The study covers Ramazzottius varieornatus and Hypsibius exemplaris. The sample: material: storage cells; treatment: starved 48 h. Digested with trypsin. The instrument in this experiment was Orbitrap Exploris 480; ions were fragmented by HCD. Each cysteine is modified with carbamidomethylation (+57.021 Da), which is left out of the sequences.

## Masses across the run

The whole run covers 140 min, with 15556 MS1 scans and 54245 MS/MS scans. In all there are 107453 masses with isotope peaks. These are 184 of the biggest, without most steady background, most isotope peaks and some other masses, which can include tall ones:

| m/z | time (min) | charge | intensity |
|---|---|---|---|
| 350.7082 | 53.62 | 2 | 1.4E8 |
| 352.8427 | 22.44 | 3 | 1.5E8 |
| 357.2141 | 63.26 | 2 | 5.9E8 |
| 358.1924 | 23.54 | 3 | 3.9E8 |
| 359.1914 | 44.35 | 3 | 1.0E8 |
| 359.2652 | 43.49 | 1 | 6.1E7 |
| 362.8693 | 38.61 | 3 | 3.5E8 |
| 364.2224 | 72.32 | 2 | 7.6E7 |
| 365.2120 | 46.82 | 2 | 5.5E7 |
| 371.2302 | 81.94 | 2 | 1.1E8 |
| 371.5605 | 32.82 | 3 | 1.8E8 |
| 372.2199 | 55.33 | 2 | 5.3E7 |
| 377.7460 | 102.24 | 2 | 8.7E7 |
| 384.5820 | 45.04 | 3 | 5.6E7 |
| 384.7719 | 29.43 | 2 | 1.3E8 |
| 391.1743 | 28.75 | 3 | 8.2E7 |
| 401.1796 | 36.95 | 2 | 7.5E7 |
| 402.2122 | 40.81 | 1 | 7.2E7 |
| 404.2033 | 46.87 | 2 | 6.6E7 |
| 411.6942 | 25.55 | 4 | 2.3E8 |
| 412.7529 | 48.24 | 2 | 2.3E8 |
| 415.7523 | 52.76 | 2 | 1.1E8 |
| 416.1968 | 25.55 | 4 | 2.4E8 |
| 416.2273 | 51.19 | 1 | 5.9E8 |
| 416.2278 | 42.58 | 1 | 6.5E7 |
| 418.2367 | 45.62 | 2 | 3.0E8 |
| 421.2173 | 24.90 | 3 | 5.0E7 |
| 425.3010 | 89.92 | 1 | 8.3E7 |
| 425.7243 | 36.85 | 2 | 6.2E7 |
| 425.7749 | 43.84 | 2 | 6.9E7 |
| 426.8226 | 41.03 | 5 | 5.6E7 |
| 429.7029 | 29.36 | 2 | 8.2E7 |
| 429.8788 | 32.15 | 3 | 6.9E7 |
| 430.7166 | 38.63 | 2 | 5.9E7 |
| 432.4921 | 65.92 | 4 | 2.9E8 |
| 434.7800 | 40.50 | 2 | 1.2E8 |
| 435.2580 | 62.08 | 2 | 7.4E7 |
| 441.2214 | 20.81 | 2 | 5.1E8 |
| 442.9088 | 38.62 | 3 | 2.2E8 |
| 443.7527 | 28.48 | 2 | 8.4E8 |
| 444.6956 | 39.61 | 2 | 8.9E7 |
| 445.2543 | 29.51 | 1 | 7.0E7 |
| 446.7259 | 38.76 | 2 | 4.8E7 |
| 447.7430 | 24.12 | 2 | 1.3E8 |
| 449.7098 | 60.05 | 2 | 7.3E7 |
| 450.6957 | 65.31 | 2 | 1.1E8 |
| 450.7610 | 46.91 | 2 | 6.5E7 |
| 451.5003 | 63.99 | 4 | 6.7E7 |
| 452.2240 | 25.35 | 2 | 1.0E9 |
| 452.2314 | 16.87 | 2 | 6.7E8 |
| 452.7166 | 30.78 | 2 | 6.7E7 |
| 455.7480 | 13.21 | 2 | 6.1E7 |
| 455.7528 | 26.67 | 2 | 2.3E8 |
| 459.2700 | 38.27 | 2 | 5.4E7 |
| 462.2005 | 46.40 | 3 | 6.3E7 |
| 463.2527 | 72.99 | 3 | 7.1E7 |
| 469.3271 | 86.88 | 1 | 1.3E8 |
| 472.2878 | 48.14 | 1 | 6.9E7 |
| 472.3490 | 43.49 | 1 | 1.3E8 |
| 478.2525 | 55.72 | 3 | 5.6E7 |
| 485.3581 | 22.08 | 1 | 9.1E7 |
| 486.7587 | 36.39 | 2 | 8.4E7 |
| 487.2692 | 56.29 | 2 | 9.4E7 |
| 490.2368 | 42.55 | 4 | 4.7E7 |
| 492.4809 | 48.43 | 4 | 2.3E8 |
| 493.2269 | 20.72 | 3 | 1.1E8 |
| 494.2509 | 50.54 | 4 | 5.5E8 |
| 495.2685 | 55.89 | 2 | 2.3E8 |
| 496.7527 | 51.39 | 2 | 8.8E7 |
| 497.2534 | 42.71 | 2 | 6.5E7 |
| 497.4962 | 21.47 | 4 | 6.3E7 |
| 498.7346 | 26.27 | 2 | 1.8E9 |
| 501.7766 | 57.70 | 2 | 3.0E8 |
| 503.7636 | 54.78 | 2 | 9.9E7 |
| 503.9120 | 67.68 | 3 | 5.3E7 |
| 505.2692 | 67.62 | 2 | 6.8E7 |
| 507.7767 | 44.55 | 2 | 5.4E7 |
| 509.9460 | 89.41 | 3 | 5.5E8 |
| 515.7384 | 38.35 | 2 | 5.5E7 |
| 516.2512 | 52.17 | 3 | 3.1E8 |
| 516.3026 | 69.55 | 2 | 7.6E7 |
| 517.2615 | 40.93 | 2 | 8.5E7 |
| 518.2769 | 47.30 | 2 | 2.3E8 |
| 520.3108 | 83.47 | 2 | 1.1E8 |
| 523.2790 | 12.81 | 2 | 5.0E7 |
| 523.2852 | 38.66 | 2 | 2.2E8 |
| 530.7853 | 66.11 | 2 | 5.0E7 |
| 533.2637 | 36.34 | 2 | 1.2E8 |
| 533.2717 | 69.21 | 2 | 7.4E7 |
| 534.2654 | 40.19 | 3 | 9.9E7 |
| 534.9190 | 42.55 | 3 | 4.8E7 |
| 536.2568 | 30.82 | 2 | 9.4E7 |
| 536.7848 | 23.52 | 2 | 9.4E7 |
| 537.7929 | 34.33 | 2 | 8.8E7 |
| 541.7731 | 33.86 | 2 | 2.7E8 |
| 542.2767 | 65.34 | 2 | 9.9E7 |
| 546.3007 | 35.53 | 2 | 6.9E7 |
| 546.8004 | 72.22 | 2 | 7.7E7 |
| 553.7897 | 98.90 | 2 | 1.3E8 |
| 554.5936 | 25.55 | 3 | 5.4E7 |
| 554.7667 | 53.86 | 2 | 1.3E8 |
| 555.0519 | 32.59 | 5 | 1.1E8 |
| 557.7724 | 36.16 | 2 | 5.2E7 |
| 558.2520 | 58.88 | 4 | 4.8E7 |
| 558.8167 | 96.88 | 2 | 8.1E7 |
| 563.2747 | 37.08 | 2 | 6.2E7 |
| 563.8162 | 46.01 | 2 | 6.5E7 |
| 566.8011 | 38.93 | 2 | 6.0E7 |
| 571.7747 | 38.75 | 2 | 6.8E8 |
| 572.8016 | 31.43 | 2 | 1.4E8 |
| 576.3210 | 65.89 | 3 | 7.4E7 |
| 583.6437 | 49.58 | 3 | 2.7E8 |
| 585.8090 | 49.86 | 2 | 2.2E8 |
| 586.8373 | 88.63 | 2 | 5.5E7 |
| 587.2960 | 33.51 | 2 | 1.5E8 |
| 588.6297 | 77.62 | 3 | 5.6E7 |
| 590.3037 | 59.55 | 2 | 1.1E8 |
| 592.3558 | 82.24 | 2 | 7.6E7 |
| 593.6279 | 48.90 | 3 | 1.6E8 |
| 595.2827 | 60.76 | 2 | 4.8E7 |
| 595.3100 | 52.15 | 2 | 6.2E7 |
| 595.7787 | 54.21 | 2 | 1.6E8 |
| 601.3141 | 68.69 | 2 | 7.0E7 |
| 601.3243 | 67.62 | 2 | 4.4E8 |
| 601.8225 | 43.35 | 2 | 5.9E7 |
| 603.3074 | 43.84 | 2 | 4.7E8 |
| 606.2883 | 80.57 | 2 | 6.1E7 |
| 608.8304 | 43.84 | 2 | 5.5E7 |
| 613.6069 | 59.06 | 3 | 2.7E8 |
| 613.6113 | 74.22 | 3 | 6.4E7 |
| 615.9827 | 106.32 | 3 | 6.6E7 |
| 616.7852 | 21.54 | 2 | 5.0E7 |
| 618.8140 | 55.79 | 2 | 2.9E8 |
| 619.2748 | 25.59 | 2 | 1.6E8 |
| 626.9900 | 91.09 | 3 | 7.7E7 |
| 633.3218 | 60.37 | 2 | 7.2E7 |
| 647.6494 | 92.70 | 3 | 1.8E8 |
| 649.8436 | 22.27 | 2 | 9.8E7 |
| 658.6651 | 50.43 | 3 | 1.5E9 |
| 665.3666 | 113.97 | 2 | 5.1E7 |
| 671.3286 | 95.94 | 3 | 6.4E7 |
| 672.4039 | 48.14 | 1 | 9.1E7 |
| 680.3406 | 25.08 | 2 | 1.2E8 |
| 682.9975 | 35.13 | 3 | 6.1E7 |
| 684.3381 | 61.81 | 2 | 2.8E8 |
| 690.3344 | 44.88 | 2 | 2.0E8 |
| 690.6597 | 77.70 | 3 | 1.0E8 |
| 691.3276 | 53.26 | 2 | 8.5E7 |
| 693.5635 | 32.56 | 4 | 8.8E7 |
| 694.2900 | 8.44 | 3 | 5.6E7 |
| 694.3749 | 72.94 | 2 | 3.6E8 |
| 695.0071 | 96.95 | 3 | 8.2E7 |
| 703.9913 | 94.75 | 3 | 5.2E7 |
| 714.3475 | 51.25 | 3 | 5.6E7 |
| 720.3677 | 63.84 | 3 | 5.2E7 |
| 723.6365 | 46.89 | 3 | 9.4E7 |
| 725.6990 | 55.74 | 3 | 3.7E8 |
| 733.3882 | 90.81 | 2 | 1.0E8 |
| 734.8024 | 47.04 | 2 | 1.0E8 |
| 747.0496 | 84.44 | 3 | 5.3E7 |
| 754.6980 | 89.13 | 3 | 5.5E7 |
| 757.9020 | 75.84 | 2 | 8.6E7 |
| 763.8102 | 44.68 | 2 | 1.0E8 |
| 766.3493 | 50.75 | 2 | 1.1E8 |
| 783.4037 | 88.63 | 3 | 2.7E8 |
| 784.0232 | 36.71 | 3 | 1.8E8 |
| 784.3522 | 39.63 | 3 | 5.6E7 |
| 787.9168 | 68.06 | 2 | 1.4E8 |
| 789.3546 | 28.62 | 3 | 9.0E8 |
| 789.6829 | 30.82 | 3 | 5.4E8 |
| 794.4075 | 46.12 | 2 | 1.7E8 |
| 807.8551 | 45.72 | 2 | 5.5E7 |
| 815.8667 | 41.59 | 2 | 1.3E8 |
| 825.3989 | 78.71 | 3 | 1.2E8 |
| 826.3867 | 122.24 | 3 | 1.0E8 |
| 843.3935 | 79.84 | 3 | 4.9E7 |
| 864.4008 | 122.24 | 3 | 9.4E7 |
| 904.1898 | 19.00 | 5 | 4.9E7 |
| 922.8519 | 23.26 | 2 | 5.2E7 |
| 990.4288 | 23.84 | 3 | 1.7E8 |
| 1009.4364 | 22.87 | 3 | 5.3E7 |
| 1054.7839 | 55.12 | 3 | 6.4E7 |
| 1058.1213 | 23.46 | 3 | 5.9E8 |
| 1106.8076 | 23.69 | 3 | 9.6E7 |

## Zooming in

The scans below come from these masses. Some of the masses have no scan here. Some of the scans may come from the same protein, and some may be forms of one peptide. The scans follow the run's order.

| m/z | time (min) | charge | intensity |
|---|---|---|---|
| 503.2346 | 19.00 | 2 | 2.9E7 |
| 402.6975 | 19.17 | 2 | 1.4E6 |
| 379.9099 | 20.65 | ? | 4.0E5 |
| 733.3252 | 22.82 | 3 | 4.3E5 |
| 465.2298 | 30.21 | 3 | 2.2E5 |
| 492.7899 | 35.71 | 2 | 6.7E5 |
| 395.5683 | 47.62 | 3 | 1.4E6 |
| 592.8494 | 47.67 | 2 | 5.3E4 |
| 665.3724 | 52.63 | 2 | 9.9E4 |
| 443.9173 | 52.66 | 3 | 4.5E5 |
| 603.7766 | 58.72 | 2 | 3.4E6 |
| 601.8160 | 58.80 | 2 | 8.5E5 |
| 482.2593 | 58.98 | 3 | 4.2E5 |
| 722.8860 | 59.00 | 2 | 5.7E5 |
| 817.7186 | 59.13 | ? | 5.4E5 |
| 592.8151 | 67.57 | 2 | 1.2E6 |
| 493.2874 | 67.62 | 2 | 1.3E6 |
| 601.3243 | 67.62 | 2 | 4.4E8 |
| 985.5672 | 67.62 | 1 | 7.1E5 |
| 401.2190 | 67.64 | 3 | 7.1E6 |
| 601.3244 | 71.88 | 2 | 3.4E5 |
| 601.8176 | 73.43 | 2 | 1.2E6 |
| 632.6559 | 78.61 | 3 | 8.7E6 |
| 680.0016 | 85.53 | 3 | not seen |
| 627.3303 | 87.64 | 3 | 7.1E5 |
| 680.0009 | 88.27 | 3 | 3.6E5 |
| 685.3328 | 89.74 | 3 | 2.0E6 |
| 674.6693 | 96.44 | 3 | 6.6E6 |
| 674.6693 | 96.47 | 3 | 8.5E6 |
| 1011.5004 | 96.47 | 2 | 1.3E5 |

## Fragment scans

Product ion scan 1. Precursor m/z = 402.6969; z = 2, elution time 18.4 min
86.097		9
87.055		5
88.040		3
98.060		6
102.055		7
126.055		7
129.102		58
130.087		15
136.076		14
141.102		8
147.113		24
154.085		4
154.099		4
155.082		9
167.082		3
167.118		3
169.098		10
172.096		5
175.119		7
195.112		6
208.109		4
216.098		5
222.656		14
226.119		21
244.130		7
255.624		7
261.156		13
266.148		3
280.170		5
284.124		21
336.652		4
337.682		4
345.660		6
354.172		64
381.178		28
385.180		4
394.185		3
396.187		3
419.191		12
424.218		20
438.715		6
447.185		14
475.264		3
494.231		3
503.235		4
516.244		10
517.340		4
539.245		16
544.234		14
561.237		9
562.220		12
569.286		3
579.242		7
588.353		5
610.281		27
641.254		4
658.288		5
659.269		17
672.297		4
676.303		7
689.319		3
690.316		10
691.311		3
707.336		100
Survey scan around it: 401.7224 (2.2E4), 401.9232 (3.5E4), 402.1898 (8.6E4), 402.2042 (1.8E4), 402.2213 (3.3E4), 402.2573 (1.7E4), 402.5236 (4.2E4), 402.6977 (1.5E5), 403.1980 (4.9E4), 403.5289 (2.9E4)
Fragment ions: 147.113 = y1 +K, 261.156 = y2 +N, 424.218 = y3 +Y, 539.245 = y4 +D, 610.281 = y5 +A, 707.336 = y6 +P, 354.172 = y6++, 195.112 = b2 +PP, 266.148 = b3 +A, 381.178 = b4 +D, 544.234 = b5 +Y, 658.288 = b6 +N, 129.102 = y1-H2O, 130.087 = y1-NH3, 244.130 = y2-NH3, 689.319 = y6-H2O, 690.316 = y6-NH3, 345.660 = y6-NH3++, 641.254 = b6-NH3, 167.118 = a2, 516.244 = a5, 394.185 = precursor-NH3++, 141.102 = internal PA-CO, 169.098 = internal PA, 284.124 = internal PAD, 447.185 = internal PADY, 87.055 = imm(N), 88.040 = imm(D), 136.076 = imm(Y)
Assignment: PPADYNK
Posterior probability: 99%
Runners-up: -
From: Vitellogenin (RvY_01073-1, A0A1D1UL42)

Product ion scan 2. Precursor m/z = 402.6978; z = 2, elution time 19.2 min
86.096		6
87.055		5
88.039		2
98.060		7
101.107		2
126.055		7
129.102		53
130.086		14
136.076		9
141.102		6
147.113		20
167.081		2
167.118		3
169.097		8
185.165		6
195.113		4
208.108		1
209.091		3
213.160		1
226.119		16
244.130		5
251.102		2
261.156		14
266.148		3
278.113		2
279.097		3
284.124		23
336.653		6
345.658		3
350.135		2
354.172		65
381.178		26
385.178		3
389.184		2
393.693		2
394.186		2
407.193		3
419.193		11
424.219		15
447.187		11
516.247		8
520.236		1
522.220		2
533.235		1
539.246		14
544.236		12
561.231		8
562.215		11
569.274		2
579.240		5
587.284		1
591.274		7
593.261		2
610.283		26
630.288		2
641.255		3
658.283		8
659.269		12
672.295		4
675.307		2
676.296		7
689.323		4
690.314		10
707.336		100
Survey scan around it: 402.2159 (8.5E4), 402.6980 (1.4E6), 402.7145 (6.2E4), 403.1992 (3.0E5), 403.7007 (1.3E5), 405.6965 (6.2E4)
The same precursor as scan 1. The peaks in common include that scan's b6, y1, y2, y3, y4, y5, y6 and y6++.
Fragment ions: 147.113 = y1 +K, 261.156 = y2 +N, 424.219 = y3 +Y, 539.246 = y4 +D, 610.283 = y5 +A, 707.336 = y6 +P, 354.172 = y6++, 195.113 = b2 +PP, 266.148 = b3 +A, 381.178 = b4 +D, 544.236 = b5 +Y, 658.283 = b6 +N, 129.102 = y1-H2O, 130.086 = y1-NH3, 244.130 = y2-NH3, 407.193 = y3-NH3, 522.220 = y4-NH3, 593.261 = y5-NH3, 689.323 = y6-H2O, 690.314 = y6-NH3, 345.658 = y6-NH3++, 641.255 = b6-NH3, 167.118 = a2, 516.247 = a5, 630.288 = a6, 393.693 = precursor-H2O++, 394.186 = precursor-NH3++, 141.102 = internal PA-CO, 169.097 = internal PA, 251.102 = internal DY-CO, 278.113 = internal YN, 279.097 = internal DY, 284.124 = internal PAD, 350.135 = internal ADY, 447.187 = internal PADY, 561.231 = internal PADYN, 87.055 = imm(N), 88.039 = imm(D), 101.107 = imm(K), 136.076 = imm(Y)
Assignment: PPADYNK
Posterior probability: 99%
Runners-up: -
From: Vitellogenin (RvY_01073-1, A0A1D1UL42)

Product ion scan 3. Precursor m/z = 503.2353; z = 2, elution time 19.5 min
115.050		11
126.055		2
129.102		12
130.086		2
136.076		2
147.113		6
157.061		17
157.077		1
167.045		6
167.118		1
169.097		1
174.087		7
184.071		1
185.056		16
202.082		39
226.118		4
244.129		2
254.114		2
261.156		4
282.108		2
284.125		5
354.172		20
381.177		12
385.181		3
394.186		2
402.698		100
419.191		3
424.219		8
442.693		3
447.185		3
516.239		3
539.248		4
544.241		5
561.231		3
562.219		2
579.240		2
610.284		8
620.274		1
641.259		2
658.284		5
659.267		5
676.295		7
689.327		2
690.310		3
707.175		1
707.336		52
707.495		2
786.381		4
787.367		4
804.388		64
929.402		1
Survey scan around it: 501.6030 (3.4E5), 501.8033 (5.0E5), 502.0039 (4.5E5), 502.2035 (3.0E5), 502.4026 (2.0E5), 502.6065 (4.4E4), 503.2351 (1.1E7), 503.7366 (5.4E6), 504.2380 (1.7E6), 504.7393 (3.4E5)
Compared with scan 2, this peptide measures about 201.08 Da heavier. The peaks in common include scan 2's y1, y2, y3, y4, y5, y6 and y6++.
Fragment ions: 147.113 = y1 +K, 261.156 = y2 +N, 424.219 = y3 +Y, 539.248 = y4 +D, 610.284 = y5 +A, 707.336 = y6 +P, 354.172 = y6++, 804.388 = y7 +P, 402.698 = y7++, 202.082 = b2 +SN, 129.102 = y1-H2O, 130.086 = y1-NH3, 244.129 = y2-NH3, 689.327 = y6-H2O, 690.310 = y6-NH3, 786.381 = y7-H2O, 787.367 = y7-NH3, 394.186 = y7-NH3++, 184.071 = b2-H2O, 185.056 = b2-NH3, 282.108 = b3-NH3, 174.087 = a2, 169.097 = internal PA, 284.125 = internal PAD, 381.177 = internal PPAD, 447.185 = internal PADY, 544.241 = internal PPADY, 561.231 = internal PADYN, 658.284 = internal PPADYN, 136.076 = imm(Y)
Assignment: SNPPADYNK
Posterior probability: 99%
Runners-up: -
From: Vitellogenin (RvY_01073-1, A0A1D1UL42)

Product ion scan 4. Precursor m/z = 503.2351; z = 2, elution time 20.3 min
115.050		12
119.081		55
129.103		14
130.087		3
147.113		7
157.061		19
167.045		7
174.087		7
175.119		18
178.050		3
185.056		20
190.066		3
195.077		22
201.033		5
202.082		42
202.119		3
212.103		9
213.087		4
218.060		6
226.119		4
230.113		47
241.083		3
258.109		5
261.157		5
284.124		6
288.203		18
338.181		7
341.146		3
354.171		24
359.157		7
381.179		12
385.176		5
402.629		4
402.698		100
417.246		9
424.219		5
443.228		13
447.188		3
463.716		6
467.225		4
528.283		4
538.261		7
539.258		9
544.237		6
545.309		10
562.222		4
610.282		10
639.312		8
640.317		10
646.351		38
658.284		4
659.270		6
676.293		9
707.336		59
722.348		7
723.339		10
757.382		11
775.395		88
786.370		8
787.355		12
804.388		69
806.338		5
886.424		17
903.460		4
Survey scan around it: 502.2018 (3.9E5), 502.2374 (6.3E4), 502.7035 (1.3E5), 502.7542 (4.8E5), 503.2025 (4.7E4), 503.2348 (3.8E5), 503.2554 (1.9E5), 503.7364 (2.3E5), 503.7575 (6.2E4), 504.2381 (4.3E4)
The same precursor as scan 3. The peaks in common include scan 3's y1, y2, y3, y5, y6, y6++, y7 and y7++.
Fragment ions: 147.113 = y1 +K, 261.157 = y2 +N, 424.219 = y3 +Y, 610.282 = y5 +AD, 707.336 = y6 +P, 354.171 = y6++, 804.388 = y7 +P, 402.698 = y7++, 202.082 = b2 +SN, 467.225 = b5 +PPA, 129.103 = y1-H2O, 130.087 = y1-NH3, 787.355 = y7-NH3, 185.056 = b2-NH3, 174.087 = a2, 284.124 = internal PAD, 381.179 = internal PPAD, 447.188 = internal PADY, 544.237 = internal PPADY, 658.284 = internal PPADYN
Assignment: SNPPADYNK
Posterior probability: 99%
Runners-up: -
From: Vitellogenin (RvY_01073-1, A0A1D1UL42)

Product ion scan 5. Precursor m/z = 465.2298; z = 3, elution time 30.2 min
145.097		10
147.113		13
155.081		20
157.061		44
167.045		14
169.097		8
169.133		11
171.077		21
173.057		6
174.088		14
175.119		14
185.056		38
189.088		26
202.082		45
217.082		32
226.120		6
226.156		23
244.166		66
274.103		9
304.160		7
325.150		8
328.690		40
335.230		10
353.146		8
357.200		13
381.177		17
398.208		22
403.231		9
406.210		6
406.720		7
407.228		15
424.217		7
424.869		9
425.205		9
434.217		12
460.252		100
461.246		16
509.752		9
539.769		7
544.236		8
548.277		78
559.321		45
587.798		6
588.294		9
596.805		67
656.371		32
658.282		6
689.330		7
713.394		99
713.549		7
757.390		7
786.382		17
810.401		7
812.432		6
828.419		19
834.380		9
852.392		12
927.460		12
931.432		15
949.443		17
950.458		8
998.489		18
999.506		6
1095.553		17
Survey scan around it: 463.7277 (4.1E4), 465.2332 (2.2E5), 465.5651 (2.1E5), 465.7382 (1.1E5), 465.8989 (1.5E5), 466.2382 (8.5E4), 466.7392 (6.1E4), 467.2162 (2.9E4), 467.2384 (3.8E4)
Relative to scan 3, this peptide measures about 388.21 Da heavier. Recurring here: that scan's b2 and y1. Moved by the same mass, divided by the ion's charge: that scan's y3 to 812.432 (y6 here), y4 to 927.460 (y7 here), y5 to 998.489 (y8 here), y6 to 1095.553 (y9 here), y6++ to 548.277 (y9++ here).
Fragment ions: 147.113 = y1 +K, 244.166 = y2 +P, 407.228 = y3 +Y, 812.432 = y6 +YNK, 406.720 = y6++, 927.460 = y7 +D, 998.489 = y8 +A, 1095.553 = y9 +P, 548.277 = y9++, 596.805 = y10++ +P, 202.082 = b2 +SN, 226.156 = y2-H2O, 398.208 = y6-NH3++, 539.769 = y9-NH3++, 587.798 = y10-H2O++, 588.294 = y10-NH3++, 185.056 = b2-NH3, 174.088 = a2, 381.177 = internal PPAD, 406.210 = internal YNK, 658.282 = internal PPADYN, 689.330 = internal PADYNK
Assignment: SNPPADYNKYPK
Posterior probability: 99%
Runners-up: -
From: Vitellogenin (RvY_01073-1, A0A1D1UL42)

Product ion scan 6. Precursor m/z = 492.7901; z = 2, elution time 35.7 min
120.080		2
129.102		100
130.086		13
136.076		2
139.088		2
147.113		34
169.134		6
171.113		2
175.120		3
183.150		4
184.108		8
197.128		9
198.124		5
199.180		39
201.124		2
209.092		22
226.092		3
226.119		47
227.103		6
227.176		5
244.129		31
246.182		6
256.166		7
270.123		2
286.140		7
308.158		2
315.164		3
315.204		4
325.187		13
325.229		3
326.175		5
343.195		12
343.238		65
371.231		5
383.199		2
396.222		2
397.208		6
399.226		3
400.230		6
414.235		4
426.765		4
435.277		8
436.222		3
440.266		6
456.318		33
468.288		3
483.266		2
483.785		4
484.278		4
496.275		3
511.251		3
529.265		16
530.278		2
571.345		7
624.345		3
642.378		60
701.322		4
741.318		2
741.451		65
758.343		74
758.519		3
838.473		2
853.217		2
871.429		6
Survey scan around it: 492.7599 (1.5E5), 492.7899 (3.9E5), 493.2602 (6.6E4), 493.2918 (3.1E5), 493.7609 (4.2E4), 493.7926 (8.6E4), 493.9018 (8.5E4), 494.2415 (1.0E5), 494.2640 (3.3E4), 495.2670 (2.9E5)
Fragment ions: 147.113 = y1 +K, 246.182 = y2 +V, 343.238 = y3 +P, 456.318 = y4 +I, 571.345 = y5 +D, 642.378 = y6 +A, 741.451 = y7 +V, 371.231 = y7++, 435.277 = y8++ +K, 244.129 = b2 +DK, 343.195 = b3 +V, 414.235 = b4 +A, 529.265 = b5 +D, 838.473 = b8 +IPV, 129.102 = y1-H2O, 130.086 = y1-NH3, 426.765 = y8-NH3++, 226.119 = b2-H2O, 227.103 = b2-NH3, 325.187 = b3-H2O, 326.175 = b3-NH3, 396.222 = b4-H2O, 397.208 = b4-NH3, 511.251 = b5-H2O, 315.204 = a3, 483.785 = precursor-H2O++, 484.278 = precursor-NH3++, 169.134 = internal PV-CO, 171.113 = internal VA, 197.128 = internal PV, 286.140 = internal VAD, 399.226 = internal VADI
Assignment: DKVADIPVK
Posterior probability: 99%
Runners-up: -
From: Vitellogenin (RvY_01073-1, A0A1D1UL42)

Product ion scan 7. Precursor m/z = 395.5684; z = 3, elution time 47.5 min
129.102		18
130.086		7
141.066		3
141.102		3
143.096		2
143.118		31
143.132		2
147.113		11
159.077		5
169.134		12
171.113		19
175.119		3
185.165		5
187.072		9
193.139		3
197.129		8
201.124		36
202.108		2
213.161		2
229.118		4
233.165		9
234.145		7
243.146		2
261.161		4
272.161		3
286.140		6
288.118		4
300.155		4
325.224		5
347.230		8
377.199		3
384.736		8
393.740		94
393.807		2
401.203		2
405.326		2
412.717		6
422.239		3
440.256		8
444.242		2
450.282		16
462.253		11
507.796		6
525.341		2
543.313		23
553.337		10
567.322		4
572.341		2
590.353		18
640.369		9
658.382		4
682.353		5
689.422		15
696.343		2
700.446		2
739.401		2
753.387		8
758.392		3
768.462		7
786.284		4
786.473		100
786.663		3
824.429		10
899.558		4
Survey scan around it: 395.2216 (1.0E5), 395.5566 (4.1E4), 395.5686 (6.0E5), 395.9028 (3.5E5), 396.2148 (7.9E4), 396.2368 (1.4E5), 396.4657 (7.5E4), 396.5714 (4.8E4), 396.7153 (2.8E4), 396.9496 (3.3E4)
Fragment ions: 147.113 = y1 +K, 234.145 = y2 +S, 347.230 = y3 +L, 462.253 = y4 +D, 590.353 = y5 +K, 689.422 = y6 +V, 786.473 = y7 +P, 393.740 = y7++, 899.558 = y8 +I, 450.282 = y8++, 507.796 = y9++ +D, 543.313 = y10++ +A, 171.113 = b2 +VA, 286.140 = b3 +D, 129.102 = y1-H2O, 130.086 = y1-NH3, 444.242 = y4-H2O, 572.341 = y5-H2O, 768.462 = y7-H2O, 384.736 = y7-H2O++, 143.118 = a2, 159.077 = internal AD-CO, 169.134 = internal PV-CO, 187.072 = internal AD, 197.129 = internal PV, 201.124 = internal LS, 229.118 = internal DI, 300.155 = internal ADI, 325.224 = internal PVK, 553.337 = internal PVKDL, 640.369 = internal PVKDLS
Assignment: VADIPVKDLSK
Posterior probability: 99%
Runners-up: -
From: Vitellogenin (RvY_01073-1, A0A1D1UL42)

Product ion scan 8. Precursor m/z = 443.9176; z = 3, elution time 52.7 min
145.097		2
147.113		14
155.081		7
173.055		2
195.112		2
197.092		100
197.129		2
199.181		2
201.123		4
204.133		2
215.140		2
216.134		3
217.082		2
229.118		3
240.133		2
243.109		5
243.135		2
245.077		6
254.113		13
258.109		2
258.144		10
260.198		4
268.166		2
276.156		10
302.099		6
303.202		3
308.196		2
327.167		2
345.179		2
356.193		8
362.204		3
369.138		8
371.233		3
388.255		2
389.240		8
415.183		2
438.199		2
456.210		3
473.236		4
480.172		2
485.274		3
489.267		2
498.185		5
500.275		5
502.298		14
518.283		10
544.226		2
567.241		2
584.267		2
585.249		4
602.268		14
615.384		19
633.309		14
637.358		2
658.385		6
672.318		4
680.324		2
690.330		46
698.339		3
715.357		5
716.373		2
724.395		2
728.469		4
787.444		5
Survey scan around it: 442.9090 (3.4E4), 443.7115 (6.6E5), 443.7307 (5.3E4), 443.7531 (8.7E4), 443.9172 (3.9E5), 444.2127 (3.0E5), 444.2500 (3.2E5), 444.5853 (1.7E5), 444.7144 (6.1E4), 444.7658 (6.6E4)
Fragment ions: 147.113 = y1 +K, 260.198 = y2 +L, 388.255 = y3 +Q, 502.298 = y4 +N, 615.384 = y5 +L, 308.196 = y5++, 728.469 = y6 +L, 216.134 = b2 +KS, 345.179 = b3 +E, 473.236 = b4 +Q, 715.357 = b6 +EL, 371.233 = y3-NH3, 485.274 = y4-NH3, 327.167 = b3-H2O, 456.210 = b4-NH3, 584.267 = b5-H2O, 585.249 = b5-NH3, 698.339 = b6-NH3, 356.193 = internal LNQ
Assignment: KSEQELLNQLK
Posterior probability: 99%
Runners-up: -
From: Vitellogenin (RvY_01073-1, A0A1D1UL42)

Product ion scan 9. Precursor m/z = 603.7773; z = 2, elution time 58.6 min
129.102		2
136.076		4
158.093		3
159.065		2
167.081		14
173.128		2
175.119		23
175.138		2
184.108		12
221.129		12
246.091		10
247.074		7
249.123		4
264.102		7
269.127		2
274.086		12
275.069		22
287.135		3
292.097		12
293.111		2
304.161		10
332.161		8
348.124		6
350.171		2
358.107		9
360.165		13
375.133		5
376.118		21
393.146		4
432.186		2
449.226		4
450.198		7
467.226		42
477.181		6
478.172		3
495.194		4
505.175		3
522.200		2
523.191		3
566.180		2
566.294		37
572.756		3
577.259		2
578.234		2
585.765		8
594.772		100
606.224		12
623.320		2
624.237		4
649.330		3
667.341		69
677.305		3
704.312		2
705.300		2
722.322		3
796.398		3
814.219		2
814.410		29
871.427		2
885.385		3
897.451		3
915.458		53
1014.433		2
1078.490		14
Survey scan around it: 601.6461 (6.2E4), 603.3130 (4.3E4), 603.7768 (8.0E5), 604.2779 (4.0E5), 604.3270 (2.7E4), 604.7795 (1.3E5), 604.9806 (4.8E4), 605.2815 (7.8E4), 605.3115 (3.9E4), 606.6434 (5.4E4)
Fragment ions: 175.119 = y1 +R, 304.161 = y2 +E, 467.226 = y3 +Y, 566.294 = y4 +V, 667.341 = y5 +T, 814.410 = y6 +F, 915.458 = y7 +T, 1078.490 = y8 +M(+31.99), 292.097 = b2 +QM(+31.99), 393.146 = b3 +T, 158.093 = y1-NH3, 287.135 = y2-NH3, 450.198 = y3-NH3, 649.330 = y5-H2O, 796.398 = y6-H2O, 897.451 = y7-H2O, 449.226 = y7-H2O++, 274.086 = b2-H2O, 275.069 = b2-NH3, 375.133 = b3-H2O, 376.118 = b3-NH3, 522.200 = b4-H2O, 523.191 = b4-NH3, 624.237 = b5-NH3, 722.322 = b6-H2O, 885.385 = b7-H2O, 1014.433 = b8-H2O, 264.102 = a2, 594.772 = precursor-H2O++, 221.129 = internal TF-CO, 249.123 = internal TF, 332.161 = internal TFT-H2O, 350.171 = internal TFT, 136.076 = imm(Y)
Assignment: QM(+31.99)TFTVYER
Posterior probability: 90%
Runners-up: -
From: Vitellogenin (RvY_01073-1, A0A1D1UL42)

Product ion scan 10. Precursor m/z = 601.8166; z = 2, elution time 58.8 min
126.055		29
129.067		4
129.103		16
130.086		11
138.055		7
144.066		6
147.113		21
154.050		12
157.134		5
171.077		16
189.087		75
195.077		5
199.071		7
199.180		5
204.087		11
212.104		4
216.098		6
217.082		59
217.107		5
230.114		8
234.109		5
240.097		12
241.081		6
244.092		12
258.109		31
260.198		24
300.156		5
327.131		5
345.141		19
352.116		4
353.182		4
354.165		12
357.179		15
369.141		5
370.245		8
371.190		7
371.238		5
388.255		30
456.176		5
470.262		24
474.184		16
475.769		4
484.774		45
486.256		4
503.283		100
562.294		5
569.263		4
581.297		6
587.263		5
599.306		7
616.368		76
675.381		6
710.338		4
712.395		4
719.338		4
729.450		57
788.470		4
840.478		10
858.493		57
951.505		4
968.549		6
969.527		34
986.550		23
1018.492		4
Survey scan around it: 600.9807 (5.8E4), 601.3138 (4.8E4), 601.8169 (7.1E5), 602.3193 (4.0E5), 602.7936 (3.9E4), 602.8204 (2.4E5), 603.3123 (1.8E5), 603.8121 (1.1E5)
Compared with scan 8, this peptide measures about 127.11 Da lighter. Shared peaks include that scan's y1, y2 and y3.
Fragment ions: 147.113 = y1 +K, 260.198 = y2 +L, 388.255 = y3 +Q, 503.283 = y4 +N(+0.98), 616.368 = y5 +L, 729.450 = y6 +L, 858.493 = y7 +E, 986.550 = y8 +Q, 217.082 = b2 +SE, 345.141 = b3 +Q, 474.184 = b4 +E, 587.263 = b5 +L, 129.103 = y1-H2O, 130.086 = y1-NH3, 370.245 = y3-H2O, 486.256 = y4-NH3, 840.478 = y7-H2O, 968.549 = y8-H2O, 969.527 = y8-NH3, 484.774 = y8-H2O++, 199.071 = b2-H2O, 327.131 = b3-H2O, 456.176 = b4-H2O, 569.263 = b5-H2O, 189.087 = a2, 216.098 = internal N(+0.98)Q-CO, 230.114 = internal EQ-CO, 240.097 = internal EQ-H2O, 244.092 = internal N(+0.98)Q, 258.109 = internal EQ, 353.182 = internal QEL-H2O, 357.179 = internal LN(+0.98)Q, 371.190 = internal QEL, 470.262 = internal LLN(+0.98)Q
Assignment: SEQELLN(+0.98)QLK
Posterior probability: 99%
Runners-up: -
From: Vitellogenin (RvY_01073-1, A0A1D1UL42)

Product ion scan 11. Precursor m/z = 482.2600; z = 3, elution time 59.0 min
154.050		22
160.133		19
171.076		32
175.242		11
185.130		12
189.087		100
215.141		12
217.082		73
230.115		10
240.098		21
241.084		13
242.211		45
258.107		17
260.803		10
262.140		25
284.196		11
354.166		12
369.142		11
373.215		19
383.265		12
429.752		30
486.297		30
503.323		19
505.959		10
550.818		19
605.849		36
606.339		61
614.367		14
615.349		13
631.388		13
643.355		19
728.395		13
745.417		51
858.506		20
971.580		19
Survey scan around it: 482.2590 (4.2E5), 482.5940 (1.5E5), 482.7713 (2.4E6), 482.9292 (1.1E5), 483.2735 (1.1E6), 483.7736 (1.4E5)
Against scan 10, this peptide measures about 242.14 Da heavier. The peaks in common include that scan's b2. Moved by the same mass: that scan's y4 to 745.417 (y6 here), y5 to 858.506 (y7 here), y6 to 971.580 (y8 here).
Fragment ions: 262.140 = y2 +DK, 503.323 = y4 +LK, 631.388 = y5 +Q, 745.417 = y6 +N, 373.215 = y6++, 858.506 = y7 +L, 429.752 = y7++, 971.580 = y8 +L, 486.297 = y8++, 550.818 = y9++ +E, 217.082 = b2 +SE, 728.395 = y6-NH3, 605.849 = y10-H2O++, 606.339 = y10-NH3++, 189.087 = a2, 230.115 = internal EQ-CO, 240.098 = internal EQ-H2O, 258.107 = internal EQ
Assignment: SEQELLNQLKDK
Posterior probability: 99%
Runners-up: -
From: Vitellogenin (RvY_01073-1, A0A1D1UL42)

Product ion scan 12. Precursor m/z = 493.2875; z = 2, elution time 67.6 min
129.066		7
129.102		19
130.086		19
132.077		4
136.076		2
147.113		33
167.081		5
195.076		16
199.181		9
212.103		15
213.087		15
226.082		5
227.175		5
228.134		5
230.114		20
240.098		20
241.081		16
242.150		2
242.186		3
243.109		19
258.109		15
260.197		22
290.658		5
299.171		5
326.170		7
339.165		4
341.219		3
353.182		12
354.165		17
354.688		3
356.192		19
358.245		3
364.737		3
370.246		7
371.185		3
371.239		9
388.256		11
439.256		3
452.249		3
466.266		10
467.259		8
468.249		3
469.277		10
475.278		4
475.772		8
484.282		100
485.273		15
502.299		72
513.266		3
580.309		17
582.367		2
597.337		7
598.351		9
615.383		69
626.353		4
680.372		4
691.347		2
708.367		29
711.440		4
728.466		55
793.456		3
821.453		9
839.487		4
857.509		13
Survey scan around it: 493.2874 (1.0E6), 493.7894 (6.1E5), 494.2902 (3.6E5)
Relative to scan 8, this peptide measures about 344.17 Da lighter. The peaks in common include scan 8's y1, y2, y3, y4, y5 and y6.
Fragment ions: 147.113 = y1 +K, 260.197 = y2 +L, 388.256 = y3 +Q, 502.299 = y4 +N, 615.383 = y5 +L, 728.466 = y6 +L, 364.737 = y6++, 857.509 = y7 +E, 258.109 = b2 +QE, 129.102 = y1-H2O, 130.086 = y1-NH3, 242.186 = y2-H2O, 370.246 = y3-H2O, 485.273 = y4-NH3, 598.351 = y5-NH3, 711.440 = y6-NH3, 240.098 = b2-H2O, 241.081 = b2-NH3, 353.182 = b3-H2O, 354.165 = b3-NH3, 466.266 = b4-H2O, 580.309 = b5-H2O, 708.367 = b6-H2O, 821.453 = b7-H2O, 230.114 = a2, 199.181 = internal LL-CO, 227.175 = internal LL, 228.134 = internal LN, 242.150 = internal QL, 243.109 = internal NQ, 341.219 = internal LLN, 356.192 = internal LNQ, 469.277 = internal LLNQ
Assignment: QELLNQLK
Posterior probability: 99%
Runners-up: -
From: Vitellogenin (RvY_01073-1, A0A1D1UL42)

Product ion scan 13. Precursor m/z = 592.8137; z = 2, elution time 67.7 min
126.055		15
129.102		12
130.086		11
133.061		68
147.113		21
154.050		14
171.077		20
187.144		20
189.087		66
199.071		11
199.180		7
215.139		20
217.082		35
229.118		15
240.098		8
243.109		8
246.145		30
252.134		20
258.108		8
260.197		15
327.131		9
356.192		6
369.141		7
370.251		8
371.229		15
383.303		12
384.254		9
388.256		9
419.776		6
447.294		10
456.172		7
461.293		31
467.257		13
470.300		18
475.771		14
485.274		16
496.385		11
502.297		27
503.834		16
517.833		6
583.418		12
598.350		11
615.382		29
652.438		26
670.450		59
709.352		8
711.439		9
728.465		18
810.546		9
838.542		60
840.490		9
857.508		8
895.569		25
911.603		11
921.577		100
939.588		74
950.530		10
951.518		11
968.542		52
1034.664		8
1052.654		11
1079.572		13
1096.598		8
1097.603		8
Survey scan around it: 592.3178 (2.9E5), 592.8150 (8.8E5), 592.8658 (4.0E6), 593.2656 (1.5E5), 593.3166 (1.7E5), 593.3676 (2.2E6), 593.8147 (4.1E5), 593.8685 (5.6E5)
Fragment ions: nothing assigned
Assignment: no reliable match

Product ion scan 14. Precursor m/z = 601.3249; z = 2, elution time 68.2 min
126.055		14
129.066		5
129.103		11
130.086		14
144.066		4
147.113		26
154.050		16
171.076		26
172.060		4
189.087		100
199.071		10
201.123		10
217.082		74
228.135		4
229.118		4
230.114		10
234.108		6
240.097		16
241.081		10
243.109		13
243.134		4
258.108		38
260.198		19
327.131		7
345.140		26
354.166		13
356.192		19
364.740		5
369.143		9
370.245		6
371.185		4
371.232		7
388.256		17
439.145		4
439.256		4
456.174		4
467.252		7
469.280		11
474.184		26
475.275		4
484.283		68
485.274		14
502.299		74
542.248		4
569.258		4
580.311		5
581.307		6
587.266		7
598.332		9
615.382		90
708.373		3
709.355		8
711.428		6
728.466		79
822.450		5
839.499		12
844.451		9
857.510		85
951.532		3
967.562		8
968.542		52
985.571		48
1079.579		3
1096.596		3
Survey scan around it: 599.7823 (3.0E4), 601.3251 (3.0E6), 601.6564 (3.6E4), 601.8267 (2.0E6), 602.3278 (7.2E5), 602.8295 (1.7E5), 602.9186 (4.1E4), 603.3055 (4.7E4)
Relative to scan 10, this peptide measures about 0.98 Da lighter. Recurring here: scan 10's b2, b3, b4, b5, y1, y2 and y3. Shifted by that mass: that scan's y4 to 502.299, y5 to 615.382, y6 to 728.466, y7 to 857.510, y8 to 985.571.
Fragment ions: 147.113 = y1 +K, 260.198 = y2 +L, 388.256 = y3 +Q, 502.299 = y4 +N, 615.382 = y5 +L, 728.466 = y6 +L, 364.740 = y6++, 857.510 = y7 +E, 985.571 = y8 +Q, 217.082 = b2 +SE, 345.140 = b3 +Q, 474.184 = b4 +E, 587.266 = b5 +L, 129.103 = y1-H2O, 130.086 = y1-NH3, 370.245 = y3-H2O, 371.232 = y3-NH3, 485.274 = y4-NH3, 839.499 = y7-H2O, 967.562 = y8-H2O, 968.542 = y8-NH3, 484.283 = y8-H2O++, 1096.596 = y9-H2O, 199.071 = b2-H2O, 327.131 = b3-H2O, 456.174 = b4-H2O, 569.258 = b5-H2O, 189.087 = a2, 228.135 = internal LN, 230.114 = internal EQ-CO, 240.097 = internal EQ-H2O, 243.109 = internal NQ, 243.134 = internal EL, 258.108 = internal EQ, 356.192 = internal LNQ, 469.280 = internal LLNQ
Assignment: SEQELLNQLK
Posterior probability: 99%
Runners-up: -
From: Vitellogenin (RvY_01073-1, A0A1D1UL42)

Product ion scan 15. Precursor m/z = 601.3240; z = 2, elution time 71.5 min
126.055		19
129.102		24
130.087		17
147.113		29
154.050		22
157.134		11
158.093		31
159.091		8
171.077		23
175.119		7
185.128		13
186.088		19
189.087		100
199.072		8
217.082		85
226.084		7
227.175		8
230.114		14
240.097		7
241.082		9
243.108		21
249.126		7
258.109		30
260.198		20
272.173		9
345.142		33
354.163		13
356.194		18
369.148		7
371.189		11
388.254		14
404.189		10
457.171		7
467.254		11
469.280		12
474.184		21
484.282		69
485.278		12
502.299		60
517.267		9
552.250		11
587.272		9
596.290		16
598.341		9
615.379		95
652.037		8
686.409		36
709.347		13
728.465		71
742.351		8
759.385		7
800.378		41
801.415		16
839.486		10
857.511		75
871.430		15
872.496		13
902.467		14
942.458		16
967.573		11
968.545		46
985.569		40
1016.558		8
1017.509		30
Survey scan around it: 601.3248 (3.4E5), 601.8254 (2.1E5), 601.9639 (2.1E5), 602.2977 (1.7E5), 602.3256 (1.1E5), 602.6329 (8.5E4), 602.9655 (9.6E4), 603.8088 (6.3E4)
Same precursor as scan 14, but 3 min later. Recurring here: that scan's y1, y2, y3, y4, y5, y6, y7 and y8.
Fragment ions: 147.113 = y1 +K, 260.198 = y2 +L, 388.254 = y3 +Q, 502.299 = y4 +N, 615.379 = y5 +L, 728.465 = y6 +L, 857.511 = y7 +E, 985.569 = y8 +Q, 217.082 = b2 +SE, 345.142 = b3 +Q, 474.184 = b4 +E, 587.272 = b5 +L, 942.458 = b8 +LNQ, 129.102 = y1-H2O, 130.087 = y1-NH3, 485.278 = y4-NH3, 839.486 = y7-H2O, 967.573 = y8-H2O, 968.545 = y8-NH3, 484.282 = y8-H2O++, 199.072 = b2-H2O, 189.087 = a2, 227.175 = internal LL, 230.114 = internal EQ-CO, 240.097 = internal EQ-H2O, 243.108 = internal NQ, 258.109 = internal EQ, 356.194 = internal LNQ, 469.280 = internal LLNQ
Assignment: SEQELLNQLK
Posterior probability: 99%
Runners-up: -
From: Vitellogenin (RvY_01073-1, A0A1D1UL42)

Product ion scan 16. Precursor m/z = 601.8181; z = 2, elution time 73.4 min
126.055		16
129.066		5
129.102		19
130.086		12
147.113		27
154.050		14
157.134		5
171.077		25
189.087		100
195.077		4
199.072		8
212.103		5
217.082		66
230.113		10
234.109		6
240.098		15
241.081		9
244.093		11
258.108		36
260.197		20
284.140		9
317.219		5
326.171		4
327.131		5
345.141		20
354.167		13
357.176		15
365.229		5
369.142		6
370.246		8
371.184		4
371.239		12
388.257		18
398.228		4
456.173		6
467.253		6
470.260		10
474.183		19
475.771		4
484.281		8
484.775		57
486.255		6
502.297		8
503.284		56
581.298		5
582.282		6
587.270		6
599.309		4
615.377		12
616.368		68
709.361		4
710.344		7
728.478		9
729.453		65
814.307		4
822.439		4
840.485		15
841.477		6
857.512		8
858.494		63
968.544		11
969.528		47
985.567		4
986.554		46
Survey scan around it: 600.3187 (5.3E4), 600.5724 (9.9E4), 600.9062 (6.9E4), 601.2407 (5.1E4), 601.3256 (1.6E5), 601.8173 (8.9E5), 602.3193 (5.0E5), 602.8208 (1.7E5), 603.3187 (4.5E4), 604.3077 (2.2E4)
Same precursor as scan 10, but 15 min later. The peaks in common include scan 10's y1, y2, y3, y4, y5, y6, y7 and y8.
Fragment ions: 147.113 = y1 +K, 260.197 = y2 +L, 388.257 = y3 +Q, 503.284 = y4 +N(+0.98), 616.368 = y5 +L, 729.453 = y6 +L, 365.229 = y6++, 858.494 = y7 +E, 986.554 = y8 +Q, 217.082 = b2 +SE, 345.141 = b3 +Q, 474.183 = b4 +E, 587.270 = b5 +L, 129.102 = y1-H2O, 130.086 = y1-NH3, 370.246 = y3-H2O, 486.255 = y4-NH3, 840.485 = y7-H2O, 968.544 = y8-H2O, 969.528 = y8-NH3, 484.775 = y8-H2O++, 199.072 = b2-H2O, 327.131 = b3-H2O, 456.173 = b4-H2O, 189.087 = a2, 230.113 = internal EQ-CO, 240.098 = internal EQ-H2O, 244.093 = internal N(+0.98)Q, 258.108 = internal EQ, 357.176 = internal LN(+0.98)Q, 470.260 = internal LLN(+0.98)Q
Assignment: SEQELLN(+0.98)QLK
Posterior probability: 99%
Runners-up: -
From: Vitellogenin (RvY_01073-1, A0A1D1UL42)

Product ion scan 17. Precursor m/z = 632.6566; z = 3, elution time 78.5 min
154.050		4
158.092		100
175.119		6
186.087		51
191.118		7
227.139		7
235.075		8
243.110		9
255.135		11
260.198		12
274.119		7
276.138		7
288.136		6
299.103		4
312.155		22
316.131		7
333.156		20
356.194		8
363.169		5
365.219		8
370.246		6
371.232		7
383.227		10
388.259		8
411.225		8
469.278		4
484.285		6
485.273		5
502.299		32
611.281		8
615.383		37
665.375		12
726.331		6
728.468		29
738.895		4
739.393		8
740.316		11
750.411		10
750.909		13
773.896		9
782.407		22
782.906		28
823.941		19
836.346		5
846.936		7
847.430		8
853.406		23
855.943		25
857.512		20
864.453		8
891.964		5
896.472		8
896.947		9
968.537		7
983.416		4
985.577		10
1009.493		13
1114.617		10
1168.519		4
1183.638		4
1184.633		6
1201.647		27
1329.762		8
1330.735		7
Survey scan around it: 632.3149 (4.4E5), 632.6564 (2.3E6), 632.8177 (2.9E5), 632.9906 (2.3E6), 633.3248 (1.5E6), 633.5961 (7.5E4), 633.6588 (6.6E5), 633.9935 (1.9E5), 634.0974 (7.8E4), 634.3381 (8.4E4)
Against scan 8, this peptide measures about 566.22 Da heavier. Shared peaks include scan 8's y2, y3, y4, y5 and y6.
Fragment ions: 260.198 = y2 +LK, 388.259 = y3 +Q, 502.299 = y4 +N, 615.383 = y5 +L, 728.468 = y6 +L, 857.512 = y7 +E, 985.577 = y8 +Q, 1114.617 = y9 +E, 1201.647 = y10 +S, 665.375 = y11++ +K, 738.895 = y12++ +M(+15.99), 782.407 = y13++ +S, 855.943 = y14++ +F, 186.087 = b2 +NA, 333.156 = b3 +F, 370.246 = y3-H2O, 371.232 = y3-NH3, 485.273 = y4-NH3, 968.537 = y8-NH3, 484.285 = y8-H2O++, 1183.638 = y10-H2O, 1184.633 = y10-NH3, 750.411 = y13-CH4SO++, 773.896 = y13-NH3++, 823.941 = y14-CH4SO++, 846.936 = y14-H2O++, 847.430 = y14-NH3++, 316.131 = b3-NH3, 158.092 = a2, 235.075 = internal SM(+15.99), 243.110 = internal NQ, 276.138 = internal M(+15.99)K, 356.194 = internal LNQ, 363.169 = internal SM(+15.99)K, 469.278 = internal LLNQ, 739.393 = y12++ isotope, 750.909 = y13-CH4SO++ isotope, 782.906 = y13++ isotope
Assignment: NAFSM(+15.99)KSEQELLNQLK
Posterior probability: 99%
Runners-up: -
From: Vitellogenin (RvY_01073-1, A0A1D1UL42)

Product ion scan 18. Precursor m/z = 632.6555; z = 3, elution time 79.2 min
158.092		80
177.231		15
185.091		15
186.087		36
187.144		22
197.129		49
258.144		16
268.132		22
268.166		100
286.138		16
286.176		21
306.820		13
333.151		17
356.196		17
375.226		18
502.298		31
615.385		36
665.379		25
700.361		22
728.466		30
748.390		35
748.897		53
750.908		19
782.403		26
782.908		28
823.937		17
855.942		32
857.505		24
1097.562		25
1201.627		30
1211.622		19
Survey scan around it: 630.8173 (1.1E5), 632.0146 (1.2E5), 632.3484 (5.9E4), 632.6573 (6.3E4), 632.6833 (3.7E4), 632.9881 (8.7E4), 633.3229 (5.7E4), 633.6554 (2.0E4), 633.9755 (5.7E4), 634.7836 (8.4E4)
Same precursor as scan 17. Shared peaks include scan 17's y4, y5, y6, y7, y10, y11++, y13++ and y14++.
Fragment ions: 502.298 = y4, 615.385 = y5 +L, 728.466 = y6 +L, 857.505 = y7 +E, 1201.627 = y10 +SEQ, 665.379 = y11++ +K, 782.403 = y13++ +SM(+15.99), 855.942 = y14++ +F, 186.087 = b2 +NA, 333.151 = b3 +F, 1097.562 = y9-NH3, 823.937 = y14-CH4SO++, 158.092 = a2, 782.908 = y13++ isotope
Assignment: NAFSM(+15.99)KSEQELLNQLK
Posterior probability: 99%
Runners-up: -
From: Vitellogenin (RvY_01073-1, A0A1D1UL42)

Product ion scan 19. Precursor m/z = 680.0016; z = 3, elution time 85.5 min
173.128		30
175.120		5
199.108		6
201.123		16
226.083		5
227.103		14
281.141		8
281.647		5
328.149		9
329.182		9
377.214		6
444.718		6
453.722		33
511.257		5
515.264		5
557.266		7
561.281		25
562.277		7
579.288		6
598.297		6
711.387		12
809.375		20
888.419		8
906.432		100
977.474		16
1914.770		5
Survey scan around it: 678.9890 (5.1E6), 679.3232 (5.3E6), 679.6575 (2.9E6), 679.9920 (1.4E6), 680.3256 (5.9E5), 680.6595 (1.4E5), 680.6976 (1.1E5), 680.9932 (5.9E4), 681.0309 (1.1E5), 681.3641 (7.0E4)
Fragment ions: 175.120 = y1 +R, 377.214 = y3 +TT, 579.288 = y4 +W(+15.99), 809.375 = y6 +ET, 906.432 = y7 +P, 453.722 = y7++, 977.474 = y8 +A, 201.123 = b2 +SL, 329.182 = b3 +Q, 515.264 = b4 +W, 561.281 = y4-H2O, 281.141 = y4-H2O++, 888.419 = y7-H2O, 444.718 = y7-H2O++, 598.297 = b5-H2O, 711.387 = b6-H2O, 173.128 = a2, 199.108 = internal PE-CO, 227.103 = internal PE, 328.149 = internal PET
Assignment: SLQWTISSSAAPETW(+15.99)TTR
Posterior probability: 90%
Runners-up: -
From: Vitellogenin (RvY_01073-1, A0A1D1UL42)

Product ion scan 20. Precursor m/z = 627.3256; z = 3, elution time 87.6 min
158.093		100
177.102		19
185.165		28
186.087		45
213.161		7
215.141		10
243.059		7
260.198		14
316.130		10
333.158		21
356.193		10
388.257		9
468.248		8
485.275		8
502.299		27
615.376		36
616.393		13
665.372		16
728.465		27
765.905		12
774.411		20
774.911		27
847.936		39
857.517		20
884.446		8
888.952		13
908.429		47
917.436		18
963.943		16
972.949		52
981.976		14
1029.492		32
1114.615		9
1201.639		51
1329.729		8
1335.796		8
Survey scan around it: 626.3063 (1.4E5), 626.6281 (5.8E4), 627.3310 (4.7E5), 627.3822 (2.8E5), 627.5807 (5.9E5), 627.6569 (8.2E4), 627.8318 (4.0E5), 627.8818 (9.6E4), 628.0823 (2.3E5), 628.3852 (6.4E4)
Against scan 18, the neutral mass is about 15.99 Da lighter. The peaks in common include scan 18's b2, b3, y4, y5, y6, y7, y10 and y11++. Moved by the same mass, divided by the ion's charge: that scan's y13++ to 774.411, y14++ to 847.936.
Fragment ions: 260.198 = y2 +LK, 388.257 = y3 +Q, 502.299 = y4 +N, 615.376 = y5 +L, 728.465 = y6 +L, 857.517 = y7 +E, 1114.615 = y9 +EQ, 1201.639 = y10 +S, 1329.729 = y11 +K, 665.372 = y11++, 774.411 = y13++ +SM, 847.936 = y14++ +F, 186.087 = b2 +NA, 333.158 = b3 +F, 485.275 = y4-NH3, 765.905 = y13-NH3++, 316.130 = b3-NH3, 158.093 = a2, 356.193 = internal LNQ, 774.911 = y13++ isotope
Assignment: NAFSMKSEQELLNQLK
Posterior probability: 99%
Runners-up: -
From: Vitellogenin (RvY_01073-1, A0A1D1UL42)

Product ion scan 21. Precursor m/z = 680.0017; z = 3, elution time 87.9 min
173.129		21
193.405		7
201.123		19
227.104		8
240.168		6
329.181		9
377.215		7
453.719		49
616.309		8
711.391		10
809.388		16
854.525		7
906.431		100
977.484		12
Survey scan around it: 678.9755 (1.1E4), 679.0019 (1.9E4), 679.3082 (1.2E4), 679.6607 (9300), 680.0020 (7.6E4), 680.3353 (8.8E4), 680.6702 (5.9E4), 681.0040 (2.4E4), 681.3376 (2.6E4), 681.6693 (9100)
Fragment ions: 377.215 = y3 +TTR, 906.431 = y7, 453.719 = y7++, 201.123 = b2 +SL, 329.181 = b3 +Q, 616.309 = b5 +WT, 173.129 = a2, 227.104 = internal PE
Assignment: SLQWTISSSAAPETW(+15.99)TTR
Posterior probability: 35%
Runners-up: -
From: Vitellogenin (RvY_01073-1, A0A1D1UL42), if the peptide is right

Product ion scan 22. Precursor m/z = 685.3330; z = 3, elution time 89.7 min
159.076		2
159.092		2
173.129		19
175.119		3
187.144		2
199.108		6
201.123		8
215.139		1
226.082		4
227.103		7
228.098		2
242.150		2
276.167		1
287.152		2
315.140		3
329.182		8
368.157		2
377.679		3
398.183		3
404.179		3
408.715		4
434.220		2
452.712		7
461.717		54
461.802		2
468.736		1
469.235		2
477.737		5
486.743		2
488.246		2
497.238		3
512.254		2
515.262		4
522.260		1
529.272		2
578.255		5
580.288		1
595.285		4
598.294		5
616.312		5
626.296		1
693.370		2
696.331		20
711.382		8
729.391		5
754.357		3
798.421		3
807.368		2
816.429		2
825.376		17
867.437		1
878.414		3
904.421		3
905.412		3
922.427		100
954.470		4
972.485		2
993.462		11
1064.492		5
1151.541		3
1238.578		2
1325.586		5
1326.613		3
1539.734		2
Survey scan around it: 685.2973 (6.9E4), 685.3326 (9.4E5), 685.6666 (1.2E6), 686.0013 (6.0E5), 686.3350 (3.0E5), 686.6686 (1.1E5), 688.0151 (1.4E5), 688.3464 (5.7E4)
Relative to scan 19, the neutral mass is about 15.99 Da heavier. Recurring here: that scan's b2, b3, b4 and y1. Moved by the same mass, divided by the ion's charge: that scan's y4 to 595.285, y6 to 825.376, y7 to 922.427, y7++ to 461.717, y8 to 993.462.
Fragment ions: 175.119 = y1 +R, 276.167 = y2 +T, 595.285 = y4 +W(+31.99)T, 696.331 = y5 +T, 825.376 = y6 +E, 922.427 = y7 +P, 461.717 = y7++, 993.462 = y8 +A, 497.238 = y8++, 1064.492 = y9 +A, 1151.541 = y10 +S, 1238.578 = y11 +S, 1325.586 = y12 +S, 1539.734 = y14 +TI, 201.123 = b2 +SL, 329.182 = b3 +Q, 515.262 = b4 +W, 616.312 = b5 +T, 729.391 = b6 +I, 816.429 = b7 +S, 578.255 = y4-NH3, 807.368 = y6-H2O, 404.179 = y6-H2O++, 904.421 = y7-H2O, 905.412 = y7-NH3, 452.712 = y7-H2O++, 598.294 = b5-H2O, 711.382 = b6-H2O, 798.421 = b7-H2O, 972.485 = b9-H2O, 173.129 = a2, 159.076 = internal SA, 187.144 = internal TI-CO, 199.108 = internal PE-CO, 215.139 = internal TI, 227.103 = internal PE, 242.150 = internal LQ, 159.092 = imm(W)
Assignment: SLQWTISSSAAPETW(+31.99)TTR
Posterior probability: 90%
Runners-up: -
From: Vitellogenin (RvY_01073-1, A0A1D1UL42)

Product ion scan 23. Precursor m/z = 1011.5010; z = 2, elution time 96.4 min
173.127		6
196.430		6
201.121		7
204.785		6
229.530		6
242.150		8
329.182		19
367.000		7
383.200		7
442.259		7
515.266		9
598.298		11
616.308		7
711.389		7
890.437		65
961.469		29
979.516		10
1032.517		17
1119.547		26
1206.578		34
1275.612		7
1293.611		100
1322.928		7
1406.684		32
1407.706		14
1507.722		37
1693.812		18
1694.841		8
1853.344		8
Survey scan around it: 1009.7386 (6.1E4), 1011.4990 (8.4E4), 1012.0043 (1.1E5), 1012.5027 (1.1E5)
Against scan 19, this peptide measures about 16.00 Da lighter. The peaks in common include that scan's b2, b3 and b4. Moved by the same mass: that scan's y7 to 890.437, y8 to 961.469.
Fragment ions: 890.437 = y7, 961.469 = y8 +A, 1032.517 = y9 +A, 1119.547 = y10 +S, 1206.578 = y11 +S, 1293.611 = y12 +S, 1406.684 = y13 +I, 1507.722 = y14 +T, 1693.812 = y15 +W, 201.121 = b2 +SL, 329.182 = b3 +Q, 515.266 = b4 +W, 616.308 = b5 +T, 1275.612 = y12-H2O, 598.298 = b5-H2O, 711.389 = b6-H2O, 173.127 = a2, 242.150 = internal LQ
Assignment: SLQWTISSSAAPETWTTR
Posterior probability: 99%
Runners-up: -
From: Vitellogenin (RvY_01073-1, A0A1D1UL42)

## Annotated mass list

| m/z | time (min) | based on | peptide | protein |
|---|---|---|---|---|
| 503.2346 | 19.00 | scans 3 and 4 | SNPPADYNK | Vitellogenin (A0A1D1UL42) |
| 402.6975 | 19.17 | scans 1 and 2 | PPADYNK | Vitellogenin (A0A1D1UL42) |
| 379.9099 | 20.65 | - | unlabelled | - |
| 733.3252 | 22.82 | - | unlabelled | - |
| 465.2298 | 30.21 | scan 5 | SNPPADYNKYPK | Vitellogenin (A0A1D1UL42) |
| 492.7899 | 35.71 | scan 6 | DKVADIPVK | Vitellogenin (A0A1D1UL42) |
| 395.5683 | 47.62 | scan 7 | VADIPVKDLSK | Vitellogenin (A0A1D1UL42) |
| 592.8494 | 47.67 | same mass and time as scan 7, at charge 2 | VADIPVKDLSK | Vitellogenin (A0A1D1UL42) |
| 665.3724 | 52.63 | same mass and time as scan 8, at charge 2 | KSEQELLNQLK | Vitellogenin (A0A1D1UL42) |
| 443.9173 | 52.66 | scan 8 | KSEQELLNQLK | Vitellogenin (A0A1D1UL42) |
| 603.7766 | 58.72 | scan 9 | QM(+31.99)TFTVYER | Vitellogenin (A0A1D1UL42) |
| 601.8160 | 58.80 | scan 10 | SEQELLN(+0.98)QLK | Vitellogenin (A0A1D1UL42) |
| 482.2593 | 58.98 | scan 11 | SEQELLNQLKDK | Vitellogenin (A0A1D1UL42) |
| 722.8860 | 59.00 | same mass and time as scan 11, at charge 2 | SEQELLNQLKDK | Vitellogenin (A0A1D1UL42) |
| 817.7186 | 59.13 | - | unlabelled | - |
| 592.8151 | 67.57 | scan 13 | unlabelled | - |
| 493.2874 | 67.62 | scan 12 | QELLNQLK | Vitellogenin (A0A1D1UL42) |
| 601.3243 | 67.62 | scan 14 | SEQELLNQLK | Vitellogenin (A0A1D1UL42) |
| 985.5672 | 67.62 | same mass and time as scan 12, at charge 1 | QELLNQLK | Vitellogenin (A0A1D1UL42) |
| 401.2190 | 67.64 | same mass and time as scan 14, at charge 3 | SEQELLNQLK | Vitellogenin (A0A1D1UL42) |
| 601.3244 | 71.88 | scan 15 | SEQELLNQLK | Vitellogenin (A0A1D1UL42) |
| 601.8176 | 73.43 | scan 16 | SEQELLN(+0.98)QLK | Vitellogenin (A0A1D1UL42) |
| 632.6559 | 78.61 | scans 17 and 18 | NAFSM(+15.99)KSEQELLNQLK | Vitellogenin (A0A1D1UL42) |
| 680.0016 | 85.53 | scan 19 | SLQWTISSSAAPETW(+15.99)TTR | Vitellogenin (A0A1D1UL42) |
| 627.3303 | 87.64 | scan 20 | NAFSMKSEQELLNQLK | Vitellogenin (A0A1D1UL42) |
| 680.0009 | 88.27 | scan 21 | SLQWTISSSAAPETW(+15.99)TTR (only a guess) | Vitellogenin (A0A1D1UL42), if the peptide is right |
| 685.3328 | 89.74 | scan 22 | SLQWTISSSAAPETW(+31.99)TTR | Vitellogenin (A0A1D1UL42) |
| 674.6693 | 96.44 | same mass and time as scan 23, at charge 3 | SLQWTISSSAAPETWTTR | Vitellogenin (A0A1D1UL42) |
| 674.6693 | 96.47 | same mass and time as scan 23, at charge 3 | SLQWTISSSAAPETWTTR | Vitellogenin (A0A1D1UL42) |
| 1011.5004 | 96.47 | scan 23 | SLQWTISSSAAPETWTTR | Vitellogenin (A0A1D1UL42) |

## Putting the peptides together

- Scans 1, 2, 3, 4, 5, 6, 7, 8, 9, 10, 11, 12, 14, 15, 16, 17, 18, 19, 20, 22 and 23: 12 peptides of Vitellogenin (RvY_01073-1, A0A1D1UL42). These scans cover residues 1236-1285 and 1289-1306 of its 1785 residues. Scan 21 may belong here too.